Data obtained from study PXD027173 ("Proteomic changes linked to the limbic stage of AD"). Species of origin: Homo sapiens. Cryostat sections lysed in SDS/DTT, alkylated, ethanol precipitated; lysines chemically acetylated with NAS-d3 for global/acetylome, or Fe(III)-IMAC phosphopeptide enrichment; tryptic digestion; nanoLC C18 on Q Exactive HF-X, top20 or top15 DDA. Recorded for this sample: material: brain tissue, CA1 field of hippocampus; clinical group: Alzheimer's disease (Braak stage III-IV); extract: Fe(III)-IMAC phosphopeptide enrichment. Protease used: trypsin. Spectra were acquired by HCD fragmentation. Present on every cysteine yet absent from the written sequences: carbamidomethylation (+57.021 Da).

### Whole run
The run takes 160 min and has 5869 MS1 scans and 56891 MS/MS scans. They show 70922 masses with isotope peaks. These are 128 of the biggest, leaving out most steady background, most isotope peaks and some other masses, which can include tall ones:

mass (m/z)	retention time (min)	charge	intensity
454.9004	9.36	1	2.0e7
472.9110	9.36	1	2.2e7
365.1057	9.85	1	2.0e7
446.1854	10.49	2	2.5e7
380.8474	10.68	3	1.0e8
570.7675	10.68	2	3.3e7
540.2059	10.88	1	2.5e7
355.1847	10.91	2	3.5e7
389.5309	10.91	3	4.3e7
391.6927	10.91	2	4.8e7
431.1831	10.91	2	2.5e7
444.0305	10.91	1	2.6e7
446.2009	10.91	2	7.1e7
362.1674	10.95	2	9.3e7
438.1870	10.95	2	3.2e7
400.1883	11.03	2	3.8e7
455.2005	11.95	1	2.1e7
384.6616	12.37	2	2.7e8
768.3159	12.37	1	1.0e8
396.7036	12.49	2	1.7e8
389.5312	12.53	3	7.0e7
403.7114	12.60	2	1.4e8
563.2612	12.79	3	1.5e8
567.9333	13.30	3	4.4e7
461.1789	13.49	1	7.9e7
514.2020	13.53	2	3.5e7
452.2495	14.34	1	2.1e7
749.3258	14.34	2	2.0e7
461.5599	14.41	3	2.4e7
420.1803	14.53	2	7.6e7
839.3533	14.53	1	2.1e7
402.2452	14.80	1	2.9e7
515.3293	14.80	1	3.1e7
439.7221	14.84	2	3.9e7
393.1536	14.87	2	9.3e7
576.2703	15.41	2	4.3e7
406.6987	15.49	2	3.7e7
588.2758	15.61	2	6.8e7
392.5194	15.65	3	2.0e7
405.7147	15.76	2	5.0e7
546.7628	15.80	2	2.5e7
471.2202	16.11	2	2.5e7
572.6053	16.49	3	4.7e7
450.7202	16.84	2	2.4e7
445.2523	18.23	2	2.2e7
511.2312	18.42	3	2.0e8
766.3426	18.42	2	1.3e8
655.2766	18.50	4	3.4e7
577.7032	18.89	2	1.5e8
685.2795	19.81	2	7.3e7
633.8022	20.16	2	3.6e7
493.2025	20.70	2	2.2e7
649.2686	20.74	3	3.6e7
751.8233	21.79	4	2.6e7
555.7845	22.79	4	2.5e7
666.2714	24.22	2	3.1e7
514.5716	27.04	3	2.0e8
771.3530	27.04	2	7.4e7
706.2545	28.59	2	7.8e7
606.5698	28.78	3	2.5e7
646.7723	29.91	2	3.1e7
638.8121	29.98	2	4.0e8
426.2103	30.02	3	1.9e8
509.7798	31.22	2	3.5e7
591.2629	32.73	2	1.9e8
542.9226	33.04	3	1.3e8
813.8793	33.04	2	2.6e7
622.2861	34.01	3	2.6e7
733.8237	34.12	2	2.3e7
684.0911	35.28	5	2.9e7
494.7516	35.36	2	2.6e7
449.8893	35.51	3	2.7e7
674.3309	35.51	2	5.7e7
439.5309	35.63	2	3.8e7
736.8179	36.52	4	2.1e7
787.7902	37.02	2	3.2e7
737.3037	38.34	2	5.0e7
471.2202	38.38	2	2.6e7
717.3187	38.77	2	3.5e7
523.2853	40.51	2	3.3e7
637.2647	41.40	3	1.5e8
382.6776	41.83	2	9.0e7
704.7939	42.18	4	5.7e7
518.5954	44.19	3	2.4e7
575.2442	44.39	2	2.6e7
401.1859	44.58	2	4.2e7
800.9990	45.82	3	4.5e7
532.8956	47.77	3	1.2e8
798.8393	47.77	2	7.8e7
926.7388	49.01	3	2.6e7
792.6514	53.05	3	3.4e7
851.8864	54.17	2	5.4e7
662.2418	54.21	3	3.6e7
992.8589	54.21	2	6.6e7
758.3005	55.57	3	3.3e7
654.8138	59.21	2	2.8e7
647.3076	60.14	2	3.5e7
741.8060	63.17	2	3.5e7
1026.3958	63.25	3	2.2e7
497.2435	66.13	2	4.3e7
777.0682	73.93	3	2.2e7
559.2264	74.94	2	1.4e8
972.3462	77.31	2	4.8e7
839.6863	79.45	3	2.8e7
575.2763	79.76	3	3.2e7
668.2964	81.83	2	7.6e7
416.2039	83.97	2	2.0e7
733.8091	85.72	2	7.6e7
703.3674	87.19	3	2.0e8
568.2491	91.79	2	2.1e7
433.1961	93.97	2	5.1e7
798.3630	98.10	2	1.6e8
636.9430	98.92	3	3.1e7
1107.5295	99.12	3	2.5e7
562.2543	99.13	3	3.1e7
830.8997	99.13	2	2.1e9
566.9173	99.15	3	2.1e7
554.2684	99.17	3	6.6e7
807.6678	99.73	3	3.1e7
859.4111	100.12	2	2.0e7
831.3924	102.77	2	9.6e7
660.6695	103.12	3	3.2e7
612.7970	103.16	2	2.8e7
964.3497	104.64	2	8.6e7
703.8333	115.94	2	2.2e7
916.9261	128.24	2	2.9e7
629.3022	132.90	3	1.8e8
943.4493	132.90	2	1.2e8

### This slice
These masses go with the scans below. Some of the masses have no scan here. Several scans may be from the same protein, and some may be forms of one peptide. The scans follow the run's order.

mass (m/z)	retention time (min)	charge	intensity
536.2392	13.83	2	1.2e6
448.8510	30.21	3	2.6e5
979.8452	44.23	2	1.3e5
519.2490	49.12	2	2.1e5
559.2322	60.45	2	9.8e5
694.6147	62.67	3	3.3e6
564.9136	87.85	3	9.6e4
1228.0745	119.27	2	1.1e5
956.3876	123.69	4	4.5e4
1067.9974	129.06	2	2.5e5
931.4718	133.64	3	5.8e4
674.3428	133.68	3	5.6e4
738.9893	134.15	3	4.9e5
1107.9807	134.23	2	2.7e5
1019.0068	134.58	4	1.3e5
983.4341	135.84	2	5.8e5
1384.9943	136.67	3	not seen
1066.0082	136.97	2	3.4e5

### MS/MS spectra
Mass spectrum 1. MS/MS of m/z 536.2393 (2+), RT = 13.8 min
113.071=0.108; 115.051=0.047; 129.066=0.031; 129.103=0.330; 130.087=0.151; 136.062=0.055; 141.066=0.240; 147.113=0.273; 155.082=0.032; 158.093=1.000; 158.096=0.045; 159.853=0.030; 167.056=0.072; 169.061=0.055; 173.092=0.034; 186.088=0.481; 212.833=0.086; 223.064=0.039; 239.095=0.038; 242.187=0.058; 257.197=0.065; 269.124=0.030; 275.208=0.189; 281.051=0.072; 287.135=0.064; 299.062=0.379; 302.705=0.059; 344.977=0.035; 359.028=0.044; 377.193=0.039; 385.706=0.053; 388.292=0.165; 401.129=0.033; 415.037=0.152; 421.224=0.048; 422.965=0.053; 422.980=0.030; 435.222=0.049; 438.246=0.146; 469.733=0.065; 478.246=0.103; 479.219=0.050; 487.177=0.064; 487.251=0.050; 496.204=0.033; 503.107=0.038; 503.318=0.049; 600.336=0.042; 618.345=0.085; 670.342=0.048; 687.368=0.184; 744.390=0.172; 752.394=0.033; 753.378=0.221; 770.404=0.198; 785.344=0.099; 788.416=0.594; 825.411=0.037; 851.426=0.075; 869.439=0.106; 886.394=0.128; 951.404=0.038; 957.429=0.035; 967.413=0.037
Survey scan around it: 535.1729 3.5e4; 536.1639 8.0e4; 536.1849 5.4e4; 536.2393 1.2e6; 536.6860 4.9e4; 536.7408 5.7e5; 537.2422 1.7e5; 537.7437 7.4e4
ID: NATS[Phospho]DDIKK, probability 0.99
Interpreted peaks:
113.071=0.108 none; 115.051=0.047 none; 129.066=0.031 none; 129.103=0.330 y1-H2O; 130.087=0.151 y1-NH3; 136.062=0.055 none; 141.066=0.240 none; 147.113=0.273 y1; 155.082=0.032 int. AT-H2O; 158.093=1.000 a2; 158.096=0.045 none; 159.853=0.030 none; 167.056=0.072 none; 169.061=0.055 b2-NH3; 173.092=0.034 int. AT; 186.088=0.481 b2; 212.833=0.086 none; 223.064=0.039 none; 239.095=0.038 none; 242.187=0.058 int. IK; 257.197=0.065 y2-H2O; 269.124=0.030 b3-H2O; 275.208=0.189 y2; 281.051=0.072 none; 287.135=0.064 b3; 299.062=0.379 none; 302.705=0.059 none; 344.977=0.035 none; 359.028=0.044 none; 377.193=0.039 none; 385.706=0.053 none; 388.292=0.165 y3; 401.129=0.033 none; 415.037=0.152 none; 421.224=0.048 none; 422.965=0.053 none; 422.980=0.030 none; 435.222=0.049 none; 438.246=0.146 none; 469.733=0.065 none; 478.246=0.103 none; 479.219=0.050 y8^2; 487.177=0.064 none; 487.251=0.050 precursor-H3PO4^2; 496.204=0.033 none; 503.107=0.038 none; 503.318=0.049 y4; 600.336=0.042 y5-H2O; 618.345=0.085 y5; 670.342=0.048 none; 687.368=0.184 y6-H3PO4; 744.390=0.172 none; 752.394=0.033 none; 753.378=0.221 none; 770.404=0.198 none; 785.344=0.099 y6; 788.416=0.594 y7-H3PO4; 825.411=0.037 none; 851.426=0.075 none; 869.439=0.106 none; 886.394=0.128 y7; 951.404=0.038 none; 957.429=0.035 y8; 967.413=0.037 none

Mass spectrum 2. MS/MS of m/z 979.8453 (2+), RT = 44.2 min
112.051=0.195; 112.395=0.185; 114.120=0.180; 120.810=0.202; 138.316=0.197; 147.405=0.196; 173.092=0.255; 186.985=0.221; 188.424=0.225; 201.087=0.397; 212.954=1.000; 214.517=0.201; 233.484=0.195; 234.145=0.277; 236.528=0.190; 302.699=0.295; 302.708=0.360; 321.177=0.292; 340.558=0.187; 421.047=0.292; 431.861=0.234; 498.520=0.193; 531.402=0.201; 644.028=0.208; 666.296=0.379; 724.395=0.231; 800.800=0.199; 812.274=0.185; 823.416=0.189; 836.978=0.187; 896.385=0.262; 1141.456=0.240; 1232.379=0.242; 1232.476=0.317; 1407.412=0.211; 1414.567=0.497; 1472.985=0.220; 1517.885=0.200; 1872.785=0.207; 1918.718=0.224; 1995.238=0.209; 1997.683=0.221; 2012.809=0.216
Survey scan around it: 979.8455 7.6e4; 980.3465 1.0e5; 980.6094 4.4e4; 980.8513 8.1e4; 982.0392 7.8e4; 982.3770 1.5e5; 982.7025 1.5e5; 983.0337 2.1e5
ID: AESCGS[Phospho]FDETESEESSK, probability 0.65; or AES[Phospho]CGSFDETESEESSK, probability 0.20
The peaks do not settle the modification site.
Interpreted peaks under the best match:
112.051=0.195 none; 112.395=0.185 none; 114.120=0.180 none; 120.810=0.202 none; 138.316=0.197 none; 147.405=0.196 none; 173.092=0.255 a2; 186.985=0.221 none; 188.424=0.225 none; 201.087=0.397 b2; 212.954=1.000 none; 214.517=0.201 none; 233.484=0.195 none; 234.145=0.277 y2; 236.528=0.190 none; 302.699=0.295 none; 302.708=0.360 none; 321.177=0.292 y3; 340.558=0.187 none; 421.047=0.292 none; 431.861=0.234 none; 498.520=0.193 none; 531.402=0.201 none; 644.028=0.208 none; 666.296=0.379 y6; 724.395=0.231 none; 800.800=0.199 none; 812.274=0.185 none; 823.416=0.189 none; 836.978=0.187 none; 896.385=0.262 y8; 1141.456=0.240 none; 1232.379=0.242 none; 1232.476=0.317 none; 1407.412=0.211 none; 1414.567=0.497 none; 1472.985=0.220 none; 1517.885=0.200 none; 1872.785=0.207 none; 1918.718=0.224 none; 1995.238=0.209 none; 1997.683=0.221 none; 2012.809=0.216 none

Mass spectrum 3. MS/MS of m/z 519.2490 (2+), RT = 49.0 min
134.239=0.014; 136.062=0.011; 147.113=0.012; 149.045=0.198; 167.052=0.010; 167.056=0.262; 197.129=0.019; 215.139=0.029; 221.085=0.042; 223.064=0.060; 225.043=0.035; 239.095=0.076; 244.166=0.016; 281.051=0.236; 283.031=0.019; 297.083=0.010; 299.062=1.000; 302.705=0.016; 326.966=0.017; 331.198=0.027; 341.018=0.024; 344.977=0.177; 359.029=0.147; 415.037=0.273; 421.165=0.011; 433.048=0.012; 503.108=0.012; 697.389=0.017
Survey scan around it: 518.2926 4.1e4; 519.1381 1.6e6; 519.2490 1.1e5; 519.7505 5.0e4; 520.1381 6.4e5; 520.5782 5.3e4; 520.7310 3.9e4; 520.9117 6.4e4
ID: ELSS[Phospho]PISPK, probability 0.65; or ELS[Phospho]SPISPK, probability 0.20
The peaks do not settle the modification site.
Interpreted peaks under the best match:
134.239=0.014 none; 136.062=0.011 none; 147.113=0.012 y1; 149.045=0.198 none; 167.052=0.010 none; 167.056=0.262 none; 197.129=0.019 none; 215.139=0.029 a2; 221.085=0.042 none; 223.064=0.060 none; 225.043=0.035 none; 239.095=0.076 none; 244.166=0.016 y2; 281.051=0.236 none; 283.031=0.019 none; 297.083=0.010 none; 299.062=1.000 none; 302.705=0.016 none; 326.966=0.017 none; 331.198=0.027 y3; 341.018=0.024 none; 344.977=0.177 none; 359.029=0.147 none; 415.037=0.273 none; 421.165=0.011 none; 433.048=0.012 none; 503.108=0.012 none; 697.389=0.017 y7-H3PO4

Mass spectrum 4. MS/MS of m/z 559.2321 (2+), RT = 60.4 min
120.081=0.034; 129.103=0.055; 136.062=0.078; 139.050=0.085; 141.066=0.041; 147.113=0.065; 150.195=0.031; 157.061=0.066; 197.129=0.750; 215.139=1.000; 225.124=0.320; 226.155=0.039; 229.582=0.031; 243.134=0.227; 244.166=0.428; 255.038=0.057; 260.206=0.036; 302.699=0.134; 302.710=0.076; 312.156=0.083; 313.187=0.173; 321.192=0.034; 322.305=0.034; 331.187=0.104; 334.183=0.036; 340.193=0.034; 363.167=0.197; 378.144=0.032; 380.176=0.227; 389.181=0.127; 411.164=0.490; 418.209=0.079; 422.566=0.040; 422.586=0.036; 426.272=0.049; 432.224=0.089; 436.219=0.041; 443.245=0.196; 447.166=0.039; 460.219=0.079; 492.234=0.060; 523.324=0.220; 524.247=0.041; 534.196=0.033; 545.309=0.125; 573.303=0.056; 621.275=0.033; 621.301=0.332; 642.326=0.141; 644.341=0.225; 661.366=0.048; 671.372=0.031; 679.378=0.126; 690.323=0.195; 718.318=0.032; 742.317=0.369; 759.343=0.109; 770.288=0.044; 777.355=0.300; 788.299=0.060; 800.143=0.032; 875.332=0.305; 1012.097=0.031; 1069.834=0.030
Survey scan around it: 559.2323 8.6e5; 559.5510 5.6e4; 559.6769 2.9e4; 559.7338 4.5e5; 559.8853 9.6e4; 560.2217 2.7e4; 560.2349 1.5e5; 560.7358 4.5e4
ID: ELSS[Phospho]PIS[Phospho]PK, probability 0.99
Interpreted peaks:
120.081=0.034 none; 129.103=0.055 y1-H2O; 136.062=0.078 none; 139.050=0.085 none; 141.066=0.041 none; 147.113=0.065 y1; 150.195=0.031 none; 157.061=0.066 none; 197.129=0.750 none; 215.139=1.000 a2; 225.124=0.320 b2-H2O; 226.155=0.039 y2-H2O; 229.582=0.031 none; 243.134=0.227 b2; 244.166=0.428 y2; 255.038=0.057 int. SS[Phospho]; 260.206=0.036 none; 302.699=0.134 none; 302.710=0.076 none; 312.156=0.083 b3-H2O; 313.187=0.173 y3-H3PO4; 321.192=0.034 none; 322.305=0.034 none; 331.187=0.104 none; 334.183=0.036 none; 340.193=0.034 none; 363.167=0.197 none; 378.144=0.032 int. S[Phospho]PI; 380.176=0.227 none; 389.181=0.127 y7-H3PO4^2; 411.164=0.490 y3; 418.209=0.079 none; 422.566=0.040 none; 422.586=0.036 none; 426.272=0.049 y4-H3PO4; 432.224=0.089 none; 436.219=0.041 none; 443.245=0.196 none; 447.166=0.039 none; 460.219=0.079 none; 492.234=0.060 none; 523.324=0.220 y5-H3PO4; 524.247=0.041 y4; 534.196=0.033 none; 545.309=0.125 none; 573.303=0.056 none; 621.275=0.033 none; 621.301=0.332 y5; 642.326=0.141 none; 644.341=0.225 none; 661.366=0.048 none; 671.372=0.031 none; 679.378=0.126 none; 690.323=0.195 y6-H3PO4; 718.318=0.032 none; 742.317=0.369 none; 759.343=0.109 none; 770.288=0.044 y6-H2O; 777.355=0.300 y7-H3PO4; 788.299=0.060 y6; 800.143=0.032 none; 875.332=0.305 y7; 1012.097=0.031 none; 1069.834=0.030 none

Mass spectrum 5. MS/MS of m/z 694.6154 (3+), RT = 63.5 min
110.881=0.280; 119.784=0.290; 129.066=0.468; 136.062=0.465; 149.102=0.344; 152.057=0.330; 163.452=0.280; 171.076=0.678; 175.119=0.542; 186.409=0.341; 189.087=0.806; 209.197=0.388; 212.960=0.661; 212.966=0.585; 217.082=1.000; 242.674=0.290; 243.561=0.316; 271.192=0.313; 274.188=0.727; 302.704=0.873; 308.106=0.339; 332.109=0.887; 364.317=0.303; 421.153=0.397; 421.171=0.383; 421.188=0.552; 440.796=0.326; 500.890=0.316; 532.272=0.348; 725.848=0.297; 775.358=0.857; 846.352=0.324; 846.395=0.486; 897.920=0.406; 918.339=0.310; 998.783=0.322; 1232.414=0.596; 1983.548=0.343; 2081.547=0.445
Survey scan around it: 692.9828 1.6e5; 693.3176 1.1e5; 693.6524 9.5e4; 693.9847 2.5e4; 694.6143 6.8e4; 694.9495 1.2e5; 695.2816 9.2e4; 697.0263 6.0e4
ID: TDDVS[Phospho]EKTS[Phospho]LADQEEVR, probability 0.45; or TDDVS[Phospho]EKT[Phospho]SLADQEEVR, probability 0.30; or TDDVSEKT[Phospho]S[Phospho]LADQEEVR, probability 0.15
The peaks do not settle the modification site.
Interpreted peaks under the best match:
110.881=0.280 none; 119.784=0.290 none; 129.066=0.468 none; 136.062=0.465 none; 149.102=0.344 none; 152.057=0.330 none; 163.452=0.280 none; 171.076=0.678 none; 175.119=0.542 y1; 186.409=0.341 none; 189.087=0.806 a2; 209.197=0.388 none; 212.960=0.661 none; 212.966=0.585 none; 217.082=1.000 b2; 242.674=0.290 none; 243.561=0.316 none; 271.192=0.313 none; 274.188=0.727 y2; 302.704=0.873 none; 308.106=0.339 none; 332.109=0.887 b3; 364.317=0.303 none; 421.153=0.397 none; 421.171=0.383 none; 421.188=0.552 none; 440.796=0.326 none; 500.890=0.316 none; 532.272=0.348 y4; 725.848=0.297 none; 775.358=0.857 y6; 846.352=0.324 none; 846.395=0.486 y7; 897.920=0.406 none; 918.339=0.310 none; 998.783=0.322 none; 1232.414=0.596 none; 1983.548=0.343 none; 2081.547=0.445 none

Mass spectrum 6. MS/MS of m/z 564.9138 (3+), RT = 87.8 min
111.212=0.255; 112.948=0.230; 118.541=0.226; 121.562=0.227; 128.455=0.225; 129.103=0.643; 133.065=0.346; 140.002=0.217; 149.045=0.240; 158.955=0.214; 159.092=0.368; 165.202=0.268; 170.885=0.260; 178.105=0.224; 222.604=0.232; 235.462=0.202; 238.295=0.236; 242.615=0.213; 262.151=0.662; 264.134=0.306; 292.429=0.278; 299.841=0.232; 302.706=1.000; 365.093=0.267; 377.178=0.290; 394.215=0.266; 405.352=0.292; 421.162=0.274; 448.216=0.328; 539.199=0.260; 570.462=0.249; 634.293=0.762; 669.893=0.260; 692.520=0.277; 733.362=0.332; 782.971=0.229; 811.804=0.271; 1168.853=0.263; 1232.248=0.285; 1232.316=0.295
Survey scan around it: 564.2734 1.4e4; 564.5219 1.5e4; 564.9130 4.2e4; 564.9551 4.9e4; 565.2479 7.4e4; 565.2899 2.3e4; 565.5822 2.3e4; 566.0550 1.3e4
ID: STSPPPS[Phospho]PEVWADSR, probability 0.45; or STS[Phospho]PPPSPEVWADSR, probability 0.30; or S[Phospho]TSPPPSPEVWADSR, probability 0.10; or ST[Phospho]SPPPSPEVWADSR, probability 0.05
The peaks do not settle the modification site.
Interpreted peaks under the best match:
111.212=0.255 none; 112.948=0.230 none; 118.541=0.226 none; 121.562=0.227 none; 128.455=0.225 none; 129.103=0.643 none; 133.065=0.346 none; 140.002=0.217 none; 149.045=0.240 none; 158.955=0.214 none; 159.092=0.368 immonium W; 165.202=0.268 none; 170.885=0.260 none; 178.105=0.224 none; 222.604=0.232 none; 235.462=0.202 none; 238.295=0.236 none; 242.615=0.213 none; 262.151=0.662 y2; 264.134=0.306 none; 292.429=0.278 none; 299.841=0.232 none; 302.706=1.000 none; 365.093=0.267 none; 377.178=0.290 y3; 394.215=0.266 none; 405.352=0.292 none; 421.162=0.274 none; 448.216=0.328 y4; 539.199=0.260 none; 570.462=0.249 none; 634.293=0.762 y5; 669.893=0.260 none; 692.520=0.277 none; 733.362=0.332 y6; 782.971=0.229 none; 811.804=0.271 none; 1168.853=0.263 none; 1232.248=0.285 none; 1232.316=0.295 none

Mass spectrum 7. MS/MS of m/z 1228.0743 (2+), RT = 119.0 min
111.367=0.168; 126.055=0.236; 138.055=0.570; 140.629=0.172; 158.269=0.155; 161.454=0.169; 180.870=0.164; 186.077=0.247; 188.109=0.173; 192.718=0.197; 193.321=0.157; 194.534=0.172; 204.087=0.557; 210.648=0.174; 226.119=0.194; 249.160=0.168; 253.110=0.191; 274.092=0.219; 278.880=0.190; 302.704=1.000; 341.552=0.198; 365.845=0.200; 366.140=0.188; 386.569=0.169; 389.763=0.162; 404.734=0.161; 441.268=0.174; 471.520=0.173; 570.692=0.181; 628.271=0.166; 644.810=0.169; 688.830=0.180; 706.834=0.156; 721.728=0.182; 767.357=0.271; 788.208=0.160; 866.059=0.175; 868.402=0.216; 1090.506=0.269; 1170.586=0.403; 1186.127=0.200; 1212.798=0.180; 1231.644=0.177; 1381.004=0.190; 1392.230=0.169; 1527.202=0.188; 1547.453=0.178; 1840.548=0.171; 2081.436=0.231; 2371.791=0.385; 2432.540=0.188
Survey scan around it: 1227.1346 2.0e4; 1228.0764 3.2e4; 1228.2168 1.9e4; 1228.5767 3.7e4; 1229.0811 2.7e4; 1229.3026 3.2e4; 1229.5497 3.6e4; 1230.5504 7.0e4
ID: YLPGAITS[Phospho]PDEHILTPDSSFSK, probability 0.40; or YLPGAIT[Phospho]SPDEHILTPDSSFSK, probability 0.20
The peaks do not settle the modification site.
Interpreted peaks under the best match:
111.367=0.168 none; 126.055=0.236 none; 138.055=0.570 none; 140.629=0.172 none; 158.269=0.155 none; 161.454=0.169 none; 180.870=0.164 none; 186.077=0.247 none; 188.109=0.173 none; 192.718=0.197 none; 193.321=0.157 none; 194.534=0.172 none; 204.087=0.557 none; 210.648=0.174 none; 226.119=0.194 none; 249.160=0.168 a2; 253.110=0.191 none; 274.092=0.219 none; 278.880=0.190 none; 302.704=1.000 none; 341.552=0.198 none; 365.845=0.200 none; 366.140=0.188 none; 386.569=0.169 none; 389.763=0.162 none; 404.734=0.161 none; 441.268=0.174 none; 471.520=0.173 none; 570.692=0.181 none; 628.271=0.166 none; 644.810=0.169 none; 688.830=0.180 none; 706.834=0.156 none; 721.728=0.182 none; 767.357=0.271 y7; 788.208=0.160 none; 866.059=0.175 none; 868.402=0.216 y8; 1090.506=0.269 none; 1170.586=0.403 none; 1186.127=0.200 none; 1212.798=0.180 none; 1231.644=0.177 y11; 1381.004=0.190 none; 1392.230=0.169 none; 1527.202=0.188 none; 1547.453=0.178 none; 1840.548=0.171 none; 2081.436=0.231 none; 2371.791=0.385 none; 2432.540=0.188 none

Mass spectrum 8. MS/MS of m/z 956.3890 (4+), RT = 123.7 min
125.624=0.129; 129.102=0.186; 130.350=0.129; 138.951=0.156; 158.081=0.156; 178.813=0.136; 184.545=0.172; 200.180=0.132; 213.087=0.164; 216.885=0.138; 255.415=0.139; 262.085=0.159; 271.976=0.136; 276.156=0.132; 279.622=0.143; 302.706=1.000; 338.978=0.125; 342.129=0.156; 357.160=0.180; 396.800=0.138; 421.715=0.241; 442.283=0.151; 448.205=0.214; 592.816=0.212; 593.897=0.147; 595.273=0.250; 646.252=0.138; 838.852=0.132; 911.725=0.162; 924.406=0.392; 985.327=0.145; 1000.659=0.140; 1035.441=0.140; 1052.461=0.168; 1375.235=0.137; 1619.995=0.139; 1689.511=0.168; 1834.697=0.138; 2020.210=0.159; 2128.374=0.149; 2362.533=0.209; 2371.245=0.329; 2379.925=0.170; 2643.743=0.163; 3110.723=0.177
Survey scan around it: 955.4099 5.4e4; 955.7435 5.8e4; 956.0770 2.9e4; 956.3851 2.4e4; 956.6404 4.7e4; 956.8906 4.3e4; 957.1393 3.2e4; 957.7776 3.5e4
ID: CTIAGVAYGHVPEPEDYGCS[Phospho]PDEWQNSQFGDEK, probability 0.50
Interpreted peaks:
125.624=0.129 none; 129.102=0.186 y1-H2O; 130.350=0.129 none; 138.951=0.156 none; 158.081=0.156 none; 178.813=0.136 none; 184.545=0.172 none; 200.180=0.132 none; 213.087=0.164 none; 216.885=0.138 none; 255.415=0.139 none; 262.085=0.159 b2; 271.976=0.136 none; 276.156=0.132 y2; 279.622=0.143 none; 302.706=1.000 none; 338.978=0.125 none; 342.129=0.156 none; 357.160=0.180 b3-H2O; 396.800=0.138 none; 421.715=0.241 none; 442.283=0.151 none; 448.205=0.214 y4; 592.816=0.212 none; 593.897=0.147 none; 595.273=0.250 y5; 646.252=0.138 none; 838.852=0.132 none; 911.725=0.162 none; 924.406=0.392 y8; 985.327=0.145 none; 1000.659=0.140 none; 1035.441=0.140 y9-NH3; 1052.461=0.168 y9; 1375.235=0.137 none; 1619.995=0.139 none; 1689.511=0.168 none; 1834.697=0.138 none; 2020.210=0.159 none; 2128.374=0.149 none; 2362.533=0.209 none; 2371.245=0.329 none; 2379.925=0.170 none; 2643.743=0.163 none; 3110.723=0.177 none

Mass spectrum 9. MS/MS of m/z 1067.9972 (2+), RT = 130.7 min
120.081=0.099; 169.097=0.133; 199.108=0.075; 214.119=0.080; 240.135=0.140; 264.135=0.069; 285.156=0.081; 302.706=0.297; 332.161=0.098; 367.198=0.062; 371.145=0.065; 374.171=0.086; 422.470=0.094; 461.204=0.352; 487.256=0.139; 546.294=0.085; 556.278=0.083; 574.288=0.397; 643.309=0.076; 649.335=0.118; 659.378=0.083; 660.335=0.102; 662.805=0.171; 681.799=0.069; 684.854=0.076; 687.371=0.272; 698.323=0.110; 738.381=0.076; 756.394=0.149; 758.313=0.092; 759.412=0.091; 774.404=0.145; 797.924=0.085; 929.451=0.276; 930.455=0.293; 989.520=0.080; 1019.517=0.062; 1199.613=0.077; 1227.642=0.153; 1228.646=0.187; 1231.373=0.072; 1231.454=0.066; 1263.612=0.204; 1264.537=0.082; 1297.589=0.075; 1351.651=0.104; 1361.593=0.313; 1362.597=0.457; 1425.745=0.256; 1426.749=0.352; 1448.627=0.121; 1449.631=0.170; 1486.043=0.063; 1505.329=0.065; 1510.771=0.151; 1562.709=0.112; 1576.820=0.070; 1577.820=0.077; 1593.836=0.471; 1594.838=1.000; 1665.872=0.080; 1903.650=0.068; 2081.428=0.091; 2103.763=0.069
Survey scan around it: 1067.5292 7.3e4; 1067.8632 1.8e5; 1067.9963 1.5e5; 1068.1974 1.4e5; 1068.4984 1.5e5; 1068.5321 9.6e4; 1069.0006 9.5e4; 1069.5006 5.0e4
ID: SPFEIISPPAS[Phospho]PPEM[Oxidation]VGQR, probability 0.90
Interpreted peaks:
120.081=0.099 immonium F; 169.097=0.133 none; 199.108=0.075 none; 214.119=0.080 none; 240.135=0.140 none; 264.135=0.069 none; 285.156=0.081 int. VGQ; 302.706=0.297 none; 332.161=0.098 b3; 367.198=0.062 none; 371.145=0.065 none; 374.171=0.086 int. PFE; 422.470=0.094 none; 461.204=0.352 b4; 487.256=0.139 int. PFEI; 546.294=0.085 a5; 556.278=0.083 b5-H2O; 574.288=0.397 b5; 643.309=0.076 none; 649.335=0.118 none; 659.378=0.083 a6; 660.335=0.102 none; 662.805=0.171 none; 681.799=0.069 none; 684.854=0.076 none; 687.371=0.272 b6; 698.323=0.110 none; 738.381=0.076 none; 756.394=0.149 b7-H2O; 758.313=0.092 none; 759.412=0.091 none; 774.404=0.145 b7; 797.924=0.085 none; 929.451=0.276 y8; 930.455=0.293 y8 M+1; 989.520=0.080 none; 1019.517=0.062 none; 1199.613=0.077 none; 1227.642=0.153 none; 1228.646=0.187 none; 1231.373=0.072 none; 1231.454=0.066 none; 1263.612=0.204 y12-H3PO4; 1264.537=0.082 y11; 1297.589=0.075 y12-CH4SO; 1351.651=0.104 none; 1361.593=0.313 y12; 1362.597=0.457 y12 M+1; 1425.745=0.256 none; 1426.749=0.352 none; 1448.627=0.121 y13; 1449.631=0.170 y13 M+1; 1486.043=0.063 none; 1505.329=0.065 none; 1510.771=0.151 none; 1562.709=0.112 none; 1576.820=0.070 y15-H3PO4; 1577.820=0.077 y15-H3PO4 M+1; 1593.836=0.471 none; 1594.838=1.000 none; 1665.872=0.080 none; 1903.650=0.068 none; 2081.428=0.091 none; 2103.763=0.069 none

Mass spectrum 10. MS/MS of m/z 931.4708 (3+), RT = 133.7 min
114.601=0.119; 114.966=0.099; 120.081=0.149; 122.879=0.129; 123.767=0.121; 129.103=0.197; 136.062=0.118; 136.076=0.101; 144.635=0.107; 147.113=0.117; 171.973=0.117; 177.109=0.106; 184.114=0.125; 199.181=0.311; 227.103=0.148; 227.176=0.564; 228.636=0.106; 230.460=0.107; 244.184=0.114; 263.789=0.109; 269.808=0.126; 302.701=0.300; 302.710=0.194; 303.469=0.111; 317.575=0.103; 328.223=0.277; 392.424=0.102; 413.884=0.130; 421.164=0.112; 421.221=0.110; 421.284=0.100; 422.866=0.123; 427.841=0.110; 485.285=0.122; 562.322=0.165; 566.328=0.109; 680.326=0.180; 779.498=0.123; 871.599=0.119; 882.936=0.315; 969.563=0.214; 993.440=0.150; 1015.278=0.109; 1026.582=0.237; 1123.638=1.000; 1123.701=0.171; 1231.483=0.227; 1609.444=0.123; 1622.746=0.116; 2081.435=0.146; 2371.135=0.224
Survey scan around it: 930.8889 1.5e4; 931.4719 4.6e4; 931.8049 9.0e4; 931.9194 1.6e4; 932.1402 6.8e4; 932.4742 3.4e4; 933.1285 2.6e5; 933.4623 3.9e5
ID: ILTPDSSFSKS[Phospho]PESLPGPALEDIAIK, probability 0.35; or ILTPDS[Phospho]SFSKSPESLPGPALEDIAIK, probability 0.05; or ILTPDSSFSKSPES[Phospho]LPGPALEDIAIK, probability 0.05; or ILTPDSS[Phospho]FSKSPESLPGPALEDIAIK, probability 0.05
The peaks do not settle the modification site.
Interpreted peaks under the best match:
114.601=0.119 none; 114.966=0.099 none; 120.081=0.149 immonium F; 122.879=0.129 none; 123.767=0.121 none; 129.103=0.197 y1-H2O; 136.062=0.118 none; 136.076=0.101 none; 144.635=0.107 none; 147.113=0.117 y1; 171.973=0.117 none; 177.109=0.106 none; 184.114=0.125 none; 199.181=0.311 a2; 227.103=0.148 none; 227.176=0.564 b2; 228.636=0.106 none; 230.460=0.107 none; 244.184=0.114 none; 263.789=0.109 none; 269.808=0.126 none; 302.701=0.300 none; 302.710=0.194 none; 303.469=0.111 none; 317.575=0.103 none; 328.223=0.277 b3; 392.424=0.102 none; 413.884=0.130 none; 421.164=0.112 none; 421.221=0.110 none; 421.284=0.100 none; 422.866=0.123 none; 427.841=0.110 none; 485.285=0.122 y9^2; 562.322=0.165 y11^2; 566.328=0.109 none; 680.326=0.180 none; 779.498=0.123 none; 871.599=0.119 none; 882.936=0.315 none; 969.563=0.214 y9; 993.440=0.150 none; 1015.278=0.109 none; 1026.582=0.237 y10; 1123.638=1.000 y11; 1123.701=0.171 none; 1231.483=0.227 none; 1609.444=0.123 none; 1622.746=0.116 none; 2081.435=0.146 none; 2371.135=0.224 none

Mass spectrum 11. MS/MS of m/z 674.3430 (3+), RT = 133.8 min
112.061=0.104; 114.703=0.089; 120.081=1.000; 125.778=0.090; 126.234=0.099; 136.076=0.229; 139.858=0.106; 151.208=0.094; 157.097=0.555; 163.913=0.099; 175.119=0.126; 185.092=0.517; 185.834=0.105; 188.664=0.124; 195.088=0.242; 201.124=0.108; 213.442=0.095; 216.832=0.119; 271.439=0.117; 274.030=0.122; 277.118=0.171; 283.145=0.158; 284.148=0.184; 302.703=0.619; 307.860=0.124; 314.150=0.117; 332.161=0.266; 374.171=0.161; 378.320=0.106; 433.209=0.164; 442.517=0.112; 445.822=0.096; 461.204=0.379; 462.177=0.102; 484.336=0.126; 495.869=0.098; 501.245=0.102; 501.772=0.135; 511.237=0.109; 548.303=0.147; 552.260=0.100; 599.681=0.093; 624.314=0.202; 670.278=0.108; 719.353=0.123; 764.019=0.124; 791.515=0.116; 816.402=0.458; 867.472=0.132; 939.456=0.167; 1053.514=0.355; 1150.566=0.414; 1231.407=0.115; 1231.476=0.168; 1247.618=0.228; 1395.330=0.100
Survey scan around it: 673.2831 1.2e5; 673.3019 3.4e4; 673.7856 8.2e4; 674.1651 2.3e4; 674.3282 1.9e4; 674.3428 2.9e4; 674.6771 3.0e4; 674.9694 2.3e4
Compared with scan 9, this peptide measures about 113.97 Da lighter. Shared peaks include that scan's b3 and b4. Moved by the same mass: scan 9's y11 to 1150.57, y12 to 1247.62.
ID: SPFEIISPPAS[Dehydrated]PPEMVGQR, probability 0.85
Interpreted peaks:
112.061=0.104 none; 114.703=0.089 none; 120.081=1.000 immonium F; 125.778=0.090 none; 126.234=0.099 none; 136.076=0.229 none; 139.858=0.106 none; 151.208=0.094 none; 157.097=0.555 a2; 163.913=0.099 none; 175.119=0.126 y1; 185.092=0.517 b2; 185.834=0.105 none; 188.664=0.124 none; 195.088=0.242 none; 201.124=0.108 int. IS; 213.442=0.095 none; 216.832=0.119 none; 271.439=0.117 none; 274.030=0.122 none; 277.118=0.171 int. FE; 283.145=0.158 none; 284.148=0.184 none; 302.703=0.619 none; 307.860=0.124 none; 314.150=0.117 b3-H2O; 332.161=0.266 b3; 374.171=0.161 int. PFE; 378.320=0.106 none; 433.209=0.164 a4; 442.517=0.112 none; 445.822=0.096 none; 461.204=0.379 b4; 462.177=0.102 none; 484.336=0.126 none; 495.869=0.098 none; 501.245=0.102 none; 501.772=0.135 none; 511.237=0.109 none; 548.303=0.147 none; 552.260=0.100 none; 599.681=0.093 none; 624.314=0.202 y12^2; 670.278=0.108 none; 719.353=0.123 y6; 764.019=0.124 none; 791.515=0.116 none; 816.402=0.458 y7; 867.472=0.132 none; 939.456=0.167 none; 1053.514=0.355 y10; 1150.566=0.414 y11; 1231.407=0.115 none; 1231.476=0.168 none; 1247.618=0.228 y12; 1395.330=0.100 none

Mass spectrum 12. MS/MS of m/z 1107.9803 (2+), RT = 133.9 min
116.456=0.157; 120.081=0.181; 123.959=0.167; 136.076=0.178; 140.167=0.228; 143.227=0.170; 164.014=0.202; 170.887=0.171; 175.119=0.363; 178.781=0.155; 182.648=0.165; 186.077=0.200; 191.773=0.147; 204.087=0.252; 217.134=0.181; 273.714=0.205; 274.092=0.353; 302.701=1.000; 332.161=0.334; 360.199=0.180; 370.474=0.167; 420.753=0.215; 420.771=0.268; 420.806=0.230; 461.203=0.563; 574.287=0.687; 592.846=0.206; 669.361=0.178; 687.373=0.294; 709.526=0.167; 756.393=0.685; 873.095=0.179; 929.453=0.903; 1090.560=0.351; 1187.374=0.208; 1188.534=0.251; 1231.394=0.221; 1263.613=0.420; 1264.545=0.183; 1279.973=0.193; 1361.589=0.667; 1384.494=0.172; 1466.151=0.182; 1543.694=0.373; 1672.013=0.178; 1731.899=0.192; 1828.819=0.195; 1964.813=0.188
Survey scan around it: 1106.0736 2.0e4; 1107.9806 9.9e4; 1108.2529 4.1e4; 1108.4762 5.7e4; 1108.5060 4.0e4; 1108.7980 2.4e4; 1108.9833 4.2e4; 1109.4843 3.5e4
Compared with scan 9, the neutral mass is about 79.97 Da heavier. Shared peaks include scan 9's b3, b4, b5, b6, y8, y11 and y12.
ID: SPFEIIS[Phospho]PPAS[Phospho]PPEM[Oxidation]VGQR, probability 0.99
Interpreted peaks:
116.456=0.157 none; 120.081=0.181 immonium F; 123.959=0.167 none; 136.076=0.178 none; 140.167=0.228 none; 143.227=0.170 none; 164.014=0.202 none; 170.887=0.171 none; 175.119=0.363 y1; 178.781=0.155 none; 182.648=0.165 none; 186.077=0.200 none; 191.773=0.147 none; 204.087=0.252 none; 217.134=0.181 none; 273.714=0.205 none; 274.092=0.353 none; 302.701=1.000 none; 332.161=0.334 b3; 360.199=0.180 y3; 370.474=0.167 none; 420.753=0.215 none; 420.771=0.268 none; 420.806=0.230 none; 461.203=0.563 b4; 574.287=0.687 b5; 592.846=0.206 none; 669.361=0.178 b6-H2O; 687.373=0.294 b6; 709.526=0.167 none; 756.393=0.685 b7-H3PO4; 873.095=0.179 none; 929.453=0.903 y8; 1090.560=0.351 none; 1187.374=0.208 none; 1188.534=0.251 b11-H3PO4; 1231.394=0.221 none; 1263.613=0.420 y12-H3PO4; 1264.545=0.183 y11; 1279.973=0.193 none; 1361.589=0.667 y12; 1384.494=0.172 none; 1466.151=0.182 none; 1543.694=0.373 y14-H3PO4; 1672.013=0.178 none; 1731.899=0.192 none; 1828.819=0.195 none; 1964.813=0.188 none

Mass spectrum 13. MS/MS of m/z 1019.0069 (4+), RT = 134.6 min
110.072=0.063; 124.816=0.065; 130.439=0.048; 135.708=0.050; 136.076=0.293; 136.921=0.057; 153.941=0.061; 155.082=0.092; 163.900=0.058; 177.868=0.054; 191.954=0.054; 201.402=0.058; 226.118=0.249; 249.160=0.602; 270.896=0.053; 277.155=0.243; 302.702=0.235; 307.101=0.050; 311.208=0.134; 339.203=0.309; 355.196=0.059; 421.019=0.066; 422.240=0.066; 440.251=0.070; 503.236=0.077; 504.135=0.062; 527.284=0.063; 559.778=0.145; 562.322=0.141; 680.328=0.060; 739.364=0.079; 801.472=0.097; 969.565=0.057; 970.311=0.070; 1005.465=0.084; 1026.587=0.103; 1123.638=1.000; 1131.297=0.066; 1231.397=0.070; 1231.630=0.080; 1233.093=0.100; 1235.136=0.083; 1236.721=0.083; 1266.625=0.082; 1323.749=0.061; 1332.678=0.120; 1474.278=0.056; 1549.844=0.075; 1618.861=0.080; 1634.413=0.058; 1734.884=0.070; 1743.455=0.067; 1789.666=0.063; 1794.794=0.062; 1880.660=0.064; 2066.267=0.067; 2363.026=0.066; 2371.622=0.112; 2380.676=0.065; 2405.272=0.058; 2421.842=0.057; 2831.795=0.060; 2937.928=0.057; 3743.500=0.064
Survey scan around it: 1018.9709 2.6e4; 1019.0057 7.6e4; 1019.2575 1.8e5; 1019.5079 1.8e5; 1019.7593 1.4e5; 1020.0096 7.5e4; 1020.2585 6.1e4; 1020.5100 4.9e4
ID: YLPGAITSPDEHILTPDSSFSKS[Phospho]PESLPGPALEDIAIK, probability 0.55; or YLPGAITSPDEHILTPDSS[Phospho]FSKSPESLPGPALEDIAIK, probability 0.10; or YLPGAITSPDEHILTPDS[Phospho]SFSKSPESLPGPALEDIAIK, probability 0.05; or YLPGAITSPDEHILTPDSSFS[Phospho]KSPESLPGPALEDIAIK, probability 0.05
The peaks do not settle the modification site.
Interpreted peaks under the best match:
110.072=0.063 immonium H; 124.816=0.065 none; 130.439=0.048 none; 135.708=0.050 none; 136.076=0.293 immonium Y; 136.921=0.057 none; 153.941=0.061 none; 155.082=0.092 int. PG; 163.900=0.058 none; 177.868=0.054 none; 191.954=0.054 none; 201.402=0.058 none; 226.118=0.249 int. PGA; 249.160=0.602 a2; 270.896=0.053 none; 277.155=0.243 b2; 302.702=0.235 none; 307.101=0.050 none; 311.208=0.134 none; 339.203=0.309 int. LPGA; 355.196=0.059 int. SLPG; 421.019=0.066 none; 422.240=0.066 none; 440.251=0.070 int. PGAIT; 503.236=0.077 none; 504.135=0.062 none; 527.284=0.063 int. PGAITS; 559.778=0.145 none; 562.322=0.141 y11^2; 680.328=0.060 none; 739.364=0.079 none; 801.472=0.097 y7; 969.565=0.057 y9; 970.311=0.070 none; 1005.465=0.084 none; 1026.587=0.103 y10; 1123.638=1.000 y11; 1131.297=0.066 none; 1231.397=0.070 none; 1231.630=0.080 none; 1233.093=0.100 y23^2; 1235.136=0.083 none; 1236.721=0.083 y12; 1266.625=0.082 none; 1323.749=0.061 y13; 1332.678=0.120 none; 1474.278=0.056 none; 1549.844=0.075 y15; 1618.861=0.080 y16-H3PO4; 1634.413=0.058 none; 1734.884=0.070 none; 1743.455=0.067 none; 1789.666=0.063 none; 1794.794=0.062 none; 1880.660=0.064 none; 2066.267=0.067 none; 2363.026=0.066 none; 2371.622=0.112 none; 2380.676=0.065 none; 2405.272=0.058 none; 2421.842=0.057 none; 2831.795=0.060 none; 2937.928=0.057 none; 3743.500=0.064 none

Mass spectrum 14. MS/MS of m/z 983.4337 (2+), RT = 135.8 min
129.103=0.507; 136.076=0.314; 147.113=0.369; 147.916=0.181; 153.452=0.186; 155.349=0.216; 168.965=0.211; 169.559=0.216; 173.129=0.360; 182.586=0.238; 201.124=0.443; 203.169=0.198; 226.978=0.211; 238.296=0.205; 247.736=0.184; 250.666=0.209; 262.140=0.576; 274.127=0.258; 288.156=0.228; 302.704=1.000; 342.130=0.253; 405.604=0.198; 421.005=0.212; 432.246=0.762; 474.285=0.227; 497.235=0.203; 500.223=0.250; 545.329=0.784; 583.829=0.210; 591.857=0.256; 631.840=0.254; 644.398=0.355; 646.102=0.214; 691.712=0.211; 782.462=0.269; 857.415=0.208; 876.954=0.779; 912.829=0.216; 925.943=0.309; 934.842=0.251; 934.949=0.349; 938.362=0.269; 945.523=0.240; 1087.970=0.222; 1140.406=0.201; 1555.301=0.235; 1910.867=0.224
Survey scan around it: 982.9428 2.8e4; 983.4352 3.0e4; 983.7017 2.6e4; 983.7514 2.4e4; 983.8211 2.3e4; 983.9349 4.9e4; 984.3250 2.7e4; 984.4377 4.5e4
ID: SLST[Phospho]SGES[Phospho]LYHVLGLDK, probability 0.30; or SLSTS[Phospho]GES[Phospho]LYHVLGLDK, probability 0.25; or SLSTSGES[Phospho]LY[Phospho]HVLGLDK, probability 0.10; or SLST[Phospho]S[Phospho]GESLYHVLGLDK, probability 0.05
The peaks do not settle the modification site.
Interpreted peaks under the best match:
129.103=0.507 y1-H2O; 136.076=0.314 immonium Y; 147.113=0.369 y1; 147.916=0.181 none; 153.452=0.186 none; 155.349=0.216 none; 168.965=0.211 none; 169.559=0.216 none; 173.129=0.360 a2; 182.586=0.238 none; 201.124=0.443 b2; 203.169=0.198 none; 226.978=0.211 none; 238.296=0.205 none; 247.736=0.184 none; 250.666=0.209 none; 262.140=0.576 y2; 274.127=0.258 none; 288.156=0.228 b3; 302.704=1.000 none; 342.130=0.253 none; 405.604=0.198 none; 421.005=0.212 none; 432.246=0.762 y4; 474.285=0.227 none; 497.235=0.203 none; 500.223=0.250 none; 545.329=0.784 y5; 583.829=0.210 none; 591.857=0.256 none; 631.840=0.254 none; 644.398=0.355 y6; 646.102=0.214 none; 691.712=0.211 none; 782.462=0.269 none; 857.415=0.208 none; 876.954=0.779 none; 912.829=0.216 none; 925.943=0.309 none; 934.842=0.251 none; 934.949=0.349 none; 938.362=0.269 none; 945.523=0.240 none; 1087.970=0.222 none; 1140.406=0.201 none; 1555.301=0.235 none; 1910.867=0.224 none

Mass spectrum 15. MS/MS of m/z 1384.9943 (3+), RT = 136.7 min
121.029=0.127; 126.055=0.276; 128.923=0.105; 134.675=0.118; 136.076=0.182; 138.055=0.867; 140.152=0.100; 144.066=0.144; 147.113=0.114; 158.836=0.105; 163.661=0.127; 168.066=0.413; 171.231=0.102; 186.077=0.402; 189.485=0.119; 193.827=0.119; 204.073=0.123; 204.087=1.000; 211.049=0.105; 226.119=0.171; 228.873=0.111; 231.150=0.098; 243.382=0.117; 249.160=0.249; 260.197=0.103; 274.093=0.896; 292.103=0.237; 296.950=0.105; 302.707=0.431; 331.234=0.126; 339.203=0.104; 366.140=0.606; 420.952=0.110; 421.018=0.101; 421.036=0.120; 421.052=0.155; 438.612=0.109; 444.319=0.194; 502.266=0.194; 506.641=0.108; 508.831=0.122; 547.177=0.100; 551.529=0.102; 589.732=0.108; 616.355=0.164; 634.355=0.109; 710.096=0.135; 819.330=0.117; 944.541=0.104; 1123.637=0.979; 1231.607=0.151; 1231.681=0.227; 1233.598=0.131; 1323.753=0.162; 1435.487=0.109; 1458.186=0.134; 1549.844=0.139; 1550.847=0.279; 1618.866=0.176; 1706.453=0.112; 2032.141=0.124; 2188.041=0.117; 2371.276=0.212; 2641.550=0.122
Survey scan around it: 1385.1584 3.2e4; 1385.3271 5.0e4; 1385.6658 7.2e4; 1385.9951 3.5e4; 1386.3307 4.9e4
ID: YLPGAITS[Phospho]PDEHILTPDSSFSKS[Phospho]PESLPGPALEDIAIK, probability 0.30; or YLPGAIT[Phospho]SPDEHILTPDSSFSKS[Phospho]PESLPGPALEDIAIK, probability 0.05; or YLPGAITSPDEHILT[Phospho]PDSSFSKS[Phospho]PESLPGPALEDIAIK, probability 0.05
The peaks do not settle the modification site.
Interpreted peaks under the best match:
121.029=0.127 none; 126.055=0.276 none; 128.923=0.105 none; 134.675=0.118 none; 136.076=0.182 immonium Y; 138.055=0.867 none; 140.152=0.100 none; 144.066=0.144 none; 147.113=0.114 y1; 158.836=0.105 none; 163.661=0.127 none; 168.066=0.413 none; 171.231=0.102 none; 186.077=0.402 none; 189.485=0.119 none; 193.827=0.119 none; 204.073=0.123 none; 204.087=1.000 none; 211.049=0.105 none; 226.119=0.171 none; 228.873=0.111 none; 231.150=0.098 none; 243.382=0.117 none; 249.160=0.249 a2; 260.197=0.103 y2; 274.093=0.896 none; 292.103=0.237 none; 296.950=0.105 none; 302.707=0.431 none; 331.234=0.126 y3; 339.203=0.104 none; 366.140=0.606 none; 420.952=0.110 none; 421.018=0.101 none; 421.036=0.120 none; 421.052=0.155 none; 438.612=0.109 none; 444.319=0.194 y4; 502.266=0.194 b5; 506.641=0.108 none; 508.831=0.122 none; 547.177=0.100 none; 551.529=0.102 none; 589.732=0.108 none; 616.355=0.164 none; 634.355=0.109 none; 710.096=0.135 none; 819.330=0.117 none; 944.541=0.104 none; 1123.637=0.979 y11; 1231.607=0.151 none; 1231.681=0.227 none; 1233.598=0.131 none; 1323.753=0.162 y13; 1435.487=0.109 none; 1458.186=0.134 none; 1549.844=0.139 y15; 1550.847=0.279 none; 1618.866=0.176 y16-H3PO4; 1706.453=0.112 none; 2032.141=0.124 none; 2188.041=0.117 none; 2371.276=0.212 none; 2641.550=0.122 none

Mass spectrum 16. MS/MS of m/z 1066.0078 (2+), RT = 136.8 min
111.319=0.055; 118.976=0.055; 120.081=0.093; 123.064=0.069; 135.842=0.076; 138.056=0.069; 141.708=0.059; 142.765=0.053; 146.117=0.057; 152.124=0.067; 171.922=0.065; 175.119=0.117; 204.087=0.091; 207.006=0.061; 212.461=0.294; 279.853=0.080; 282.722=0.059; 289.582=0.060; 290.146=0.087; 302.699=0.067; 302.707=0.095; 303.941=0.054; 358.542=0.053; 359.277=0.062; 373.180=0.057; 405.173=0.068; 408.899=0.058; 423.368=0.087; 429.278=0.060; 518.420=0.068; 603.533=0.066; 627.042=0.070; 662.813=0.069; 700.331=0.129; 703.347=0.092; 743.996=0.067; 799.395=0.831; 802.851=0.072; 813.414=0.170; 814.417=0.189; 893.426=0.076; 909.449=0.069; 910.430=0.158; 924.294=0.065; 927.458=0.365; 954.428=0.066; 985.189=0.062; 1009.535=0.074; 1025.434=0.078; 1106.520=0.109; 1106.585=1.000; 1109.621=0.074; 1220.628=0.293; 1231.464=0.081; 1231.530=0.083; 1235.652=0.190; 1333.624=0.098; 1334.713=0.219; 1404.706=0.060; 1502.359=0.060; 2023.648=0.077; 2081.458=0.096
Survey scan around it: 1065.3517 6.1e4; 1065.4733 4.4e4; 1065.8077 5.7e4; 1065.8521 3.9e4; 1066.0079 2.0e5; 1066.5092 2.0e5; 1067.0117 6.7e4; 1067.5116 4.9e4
ID: GELS[Phospho]PSFLNPPLPPSIDDR, probability 0.70; or GELSPS[Phospho]FLNPPLPPSIDDR, probability 0.20
The peaks do not settle the modification site.
Interpreted peaks under the best match:
111.319=0.055 none; 118.976=0.055 none; 120.081=0.093 immonium F; 123.064=0.069 none; 135.842=0.076 none; 138.056=0.069 none; 141.708=0.059 none; 142.765=0.053 none; 146.117=0.057 none; 152.124=0.067 none; 171.922=0.065 none; 175.119=0.117 y1; 204.087=0.091 none; 207.006=0.061 none; 212.461=0.294 none; 279.853=0.080 none; 282.722=0.059 none; 289.582=0.060 none; 290.146=0.087 y2; 302.699=0.067 none; 302.707=0.095 none; 303.941=0.054 none; 358.542=0.053 none; 359.277=0.062 none; 373.180=0.057 none; 405.173=0.068 y3; 408.899=0.058 none; 423.368=0.087 none; 429.278=0.060 none; 518.420=0.068 none; 603.533=0.066 none; 627.042=0.070 none; 662.813=0.069 none; 700.331=0.129 b7-H3PO4; 703.347=0.092 none; 743.996=0.067 none; 799.395=0.831 y7; 802.851=0.072 none; 813.414=0.170 b8-H3PO4; 814.417=0.189 none; 893.426=0.076 none; 909.449=0.069 none; 910.430=0.158 none; 924.294=0.065 none; 927.458=0.365 b9-H3PO4; 954.428=0.066 none; 985.189=0.062 none; 1009.535=0.074 y9; 1025.434=0.078 b9; 1106.520=0.109 none; 1106.585=1.000 y10; 1109.621=0.074 none; 1220.628=0.293 y11; 1231.464=0.081 none; 1231.530=0.083 none; 1235.652=0.190 none; 1333.624=0.098 none; 1334.713=0.219 none; 1404.706=0.060 none; 1502.359=0.060 none; 2023.648=0.077 none; 2081.458=0.096 none

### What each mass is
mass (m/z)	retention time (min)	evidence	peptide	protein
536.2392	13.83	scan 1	NATS[Phospho]DDIKK	DNAJC5
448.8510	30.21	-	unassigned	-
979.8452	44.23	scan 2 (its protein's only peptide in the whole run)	AESCGS[Phospho]FDETESEESSK (site uncertain)	SNX24 (rests on one peptide)
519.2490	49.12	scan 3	ELSS[Phospho]PISPK (site uncertain)	MAP1A
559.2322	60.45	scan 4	ELSS[Phospho]PIS[Phospho]PK	MAP1A
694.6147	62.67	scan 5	TDDVS[Phospho]EKTS[Phospho]LADQEEVR (site uncertain)	ATP8A1
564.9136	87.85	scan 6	STSPPPS[Phospho]PEVWADSR (site uncertain)	DMTN
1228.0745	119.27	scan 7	YLPGAITS[Phospho]PDEHILTPDSSFSK (only a guess)	MAP1A, if the peptide is right
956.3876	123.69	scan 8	CTIAGVAYGHVPEPEDYGCS[Phospho]PDEWQNSQFGDEK (uncertain)	ATP8A1, if the peptide is right
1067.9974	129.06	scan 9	SPFEIISPPAS[Phospho]PPEM[Oxidation]VGQR	MAP1A
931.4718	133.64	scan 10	ILTPDSSFSKS[Phospho]PESLPGPALEDIAIK (only a guess)	MAP1A, if the peptide is right
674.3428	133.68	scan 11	SPFEIISPPAS[Dehydrated]PPEMVGQR	MAP1A
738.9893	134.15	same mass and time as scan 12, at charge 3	SPFEIIS[Phospho]PPAS[Phospho]PPEM[Oxidation]VGQR	MAP1A
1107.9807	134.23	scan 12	SPFEIIS[Phospho]PPAS[Phospho]PPEM[Oxidation]VGQR	MAP1A
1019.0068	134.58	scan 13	YLPGAITSPDEHILTPDSSFSKS[Phospho]PESLPGPALEDIAIK (uncertain)	MAP1A, if the peptide is right
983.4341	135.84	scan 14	SLST[Phospho]SGES[Phospho]LYHVLGLDK (only a guess)	DNAJC5, if the peptide is right
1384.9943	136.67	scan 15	YLPGAITS[Phospho]PDEHILTPDSSFSKS[Phospho]PESLPGPALEDIAIK (only a guess)	MAP1A, if the peptide is right
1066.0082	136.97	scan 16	GELS[Phospho]PSFLNPPLPPSIDDR (site uncertain)	MAP1A

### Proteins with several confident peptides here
- Scans 3, 4, 9, 11, 12 and 16: 3 peptides of Microtubule-associated protein 1A (MAP1A, P78559). These scans cover residues 1791-1809, 2016-2024 and 2446-2464 of its 2803 residues. Scans 7, 10, 13 and 15 may belong here too.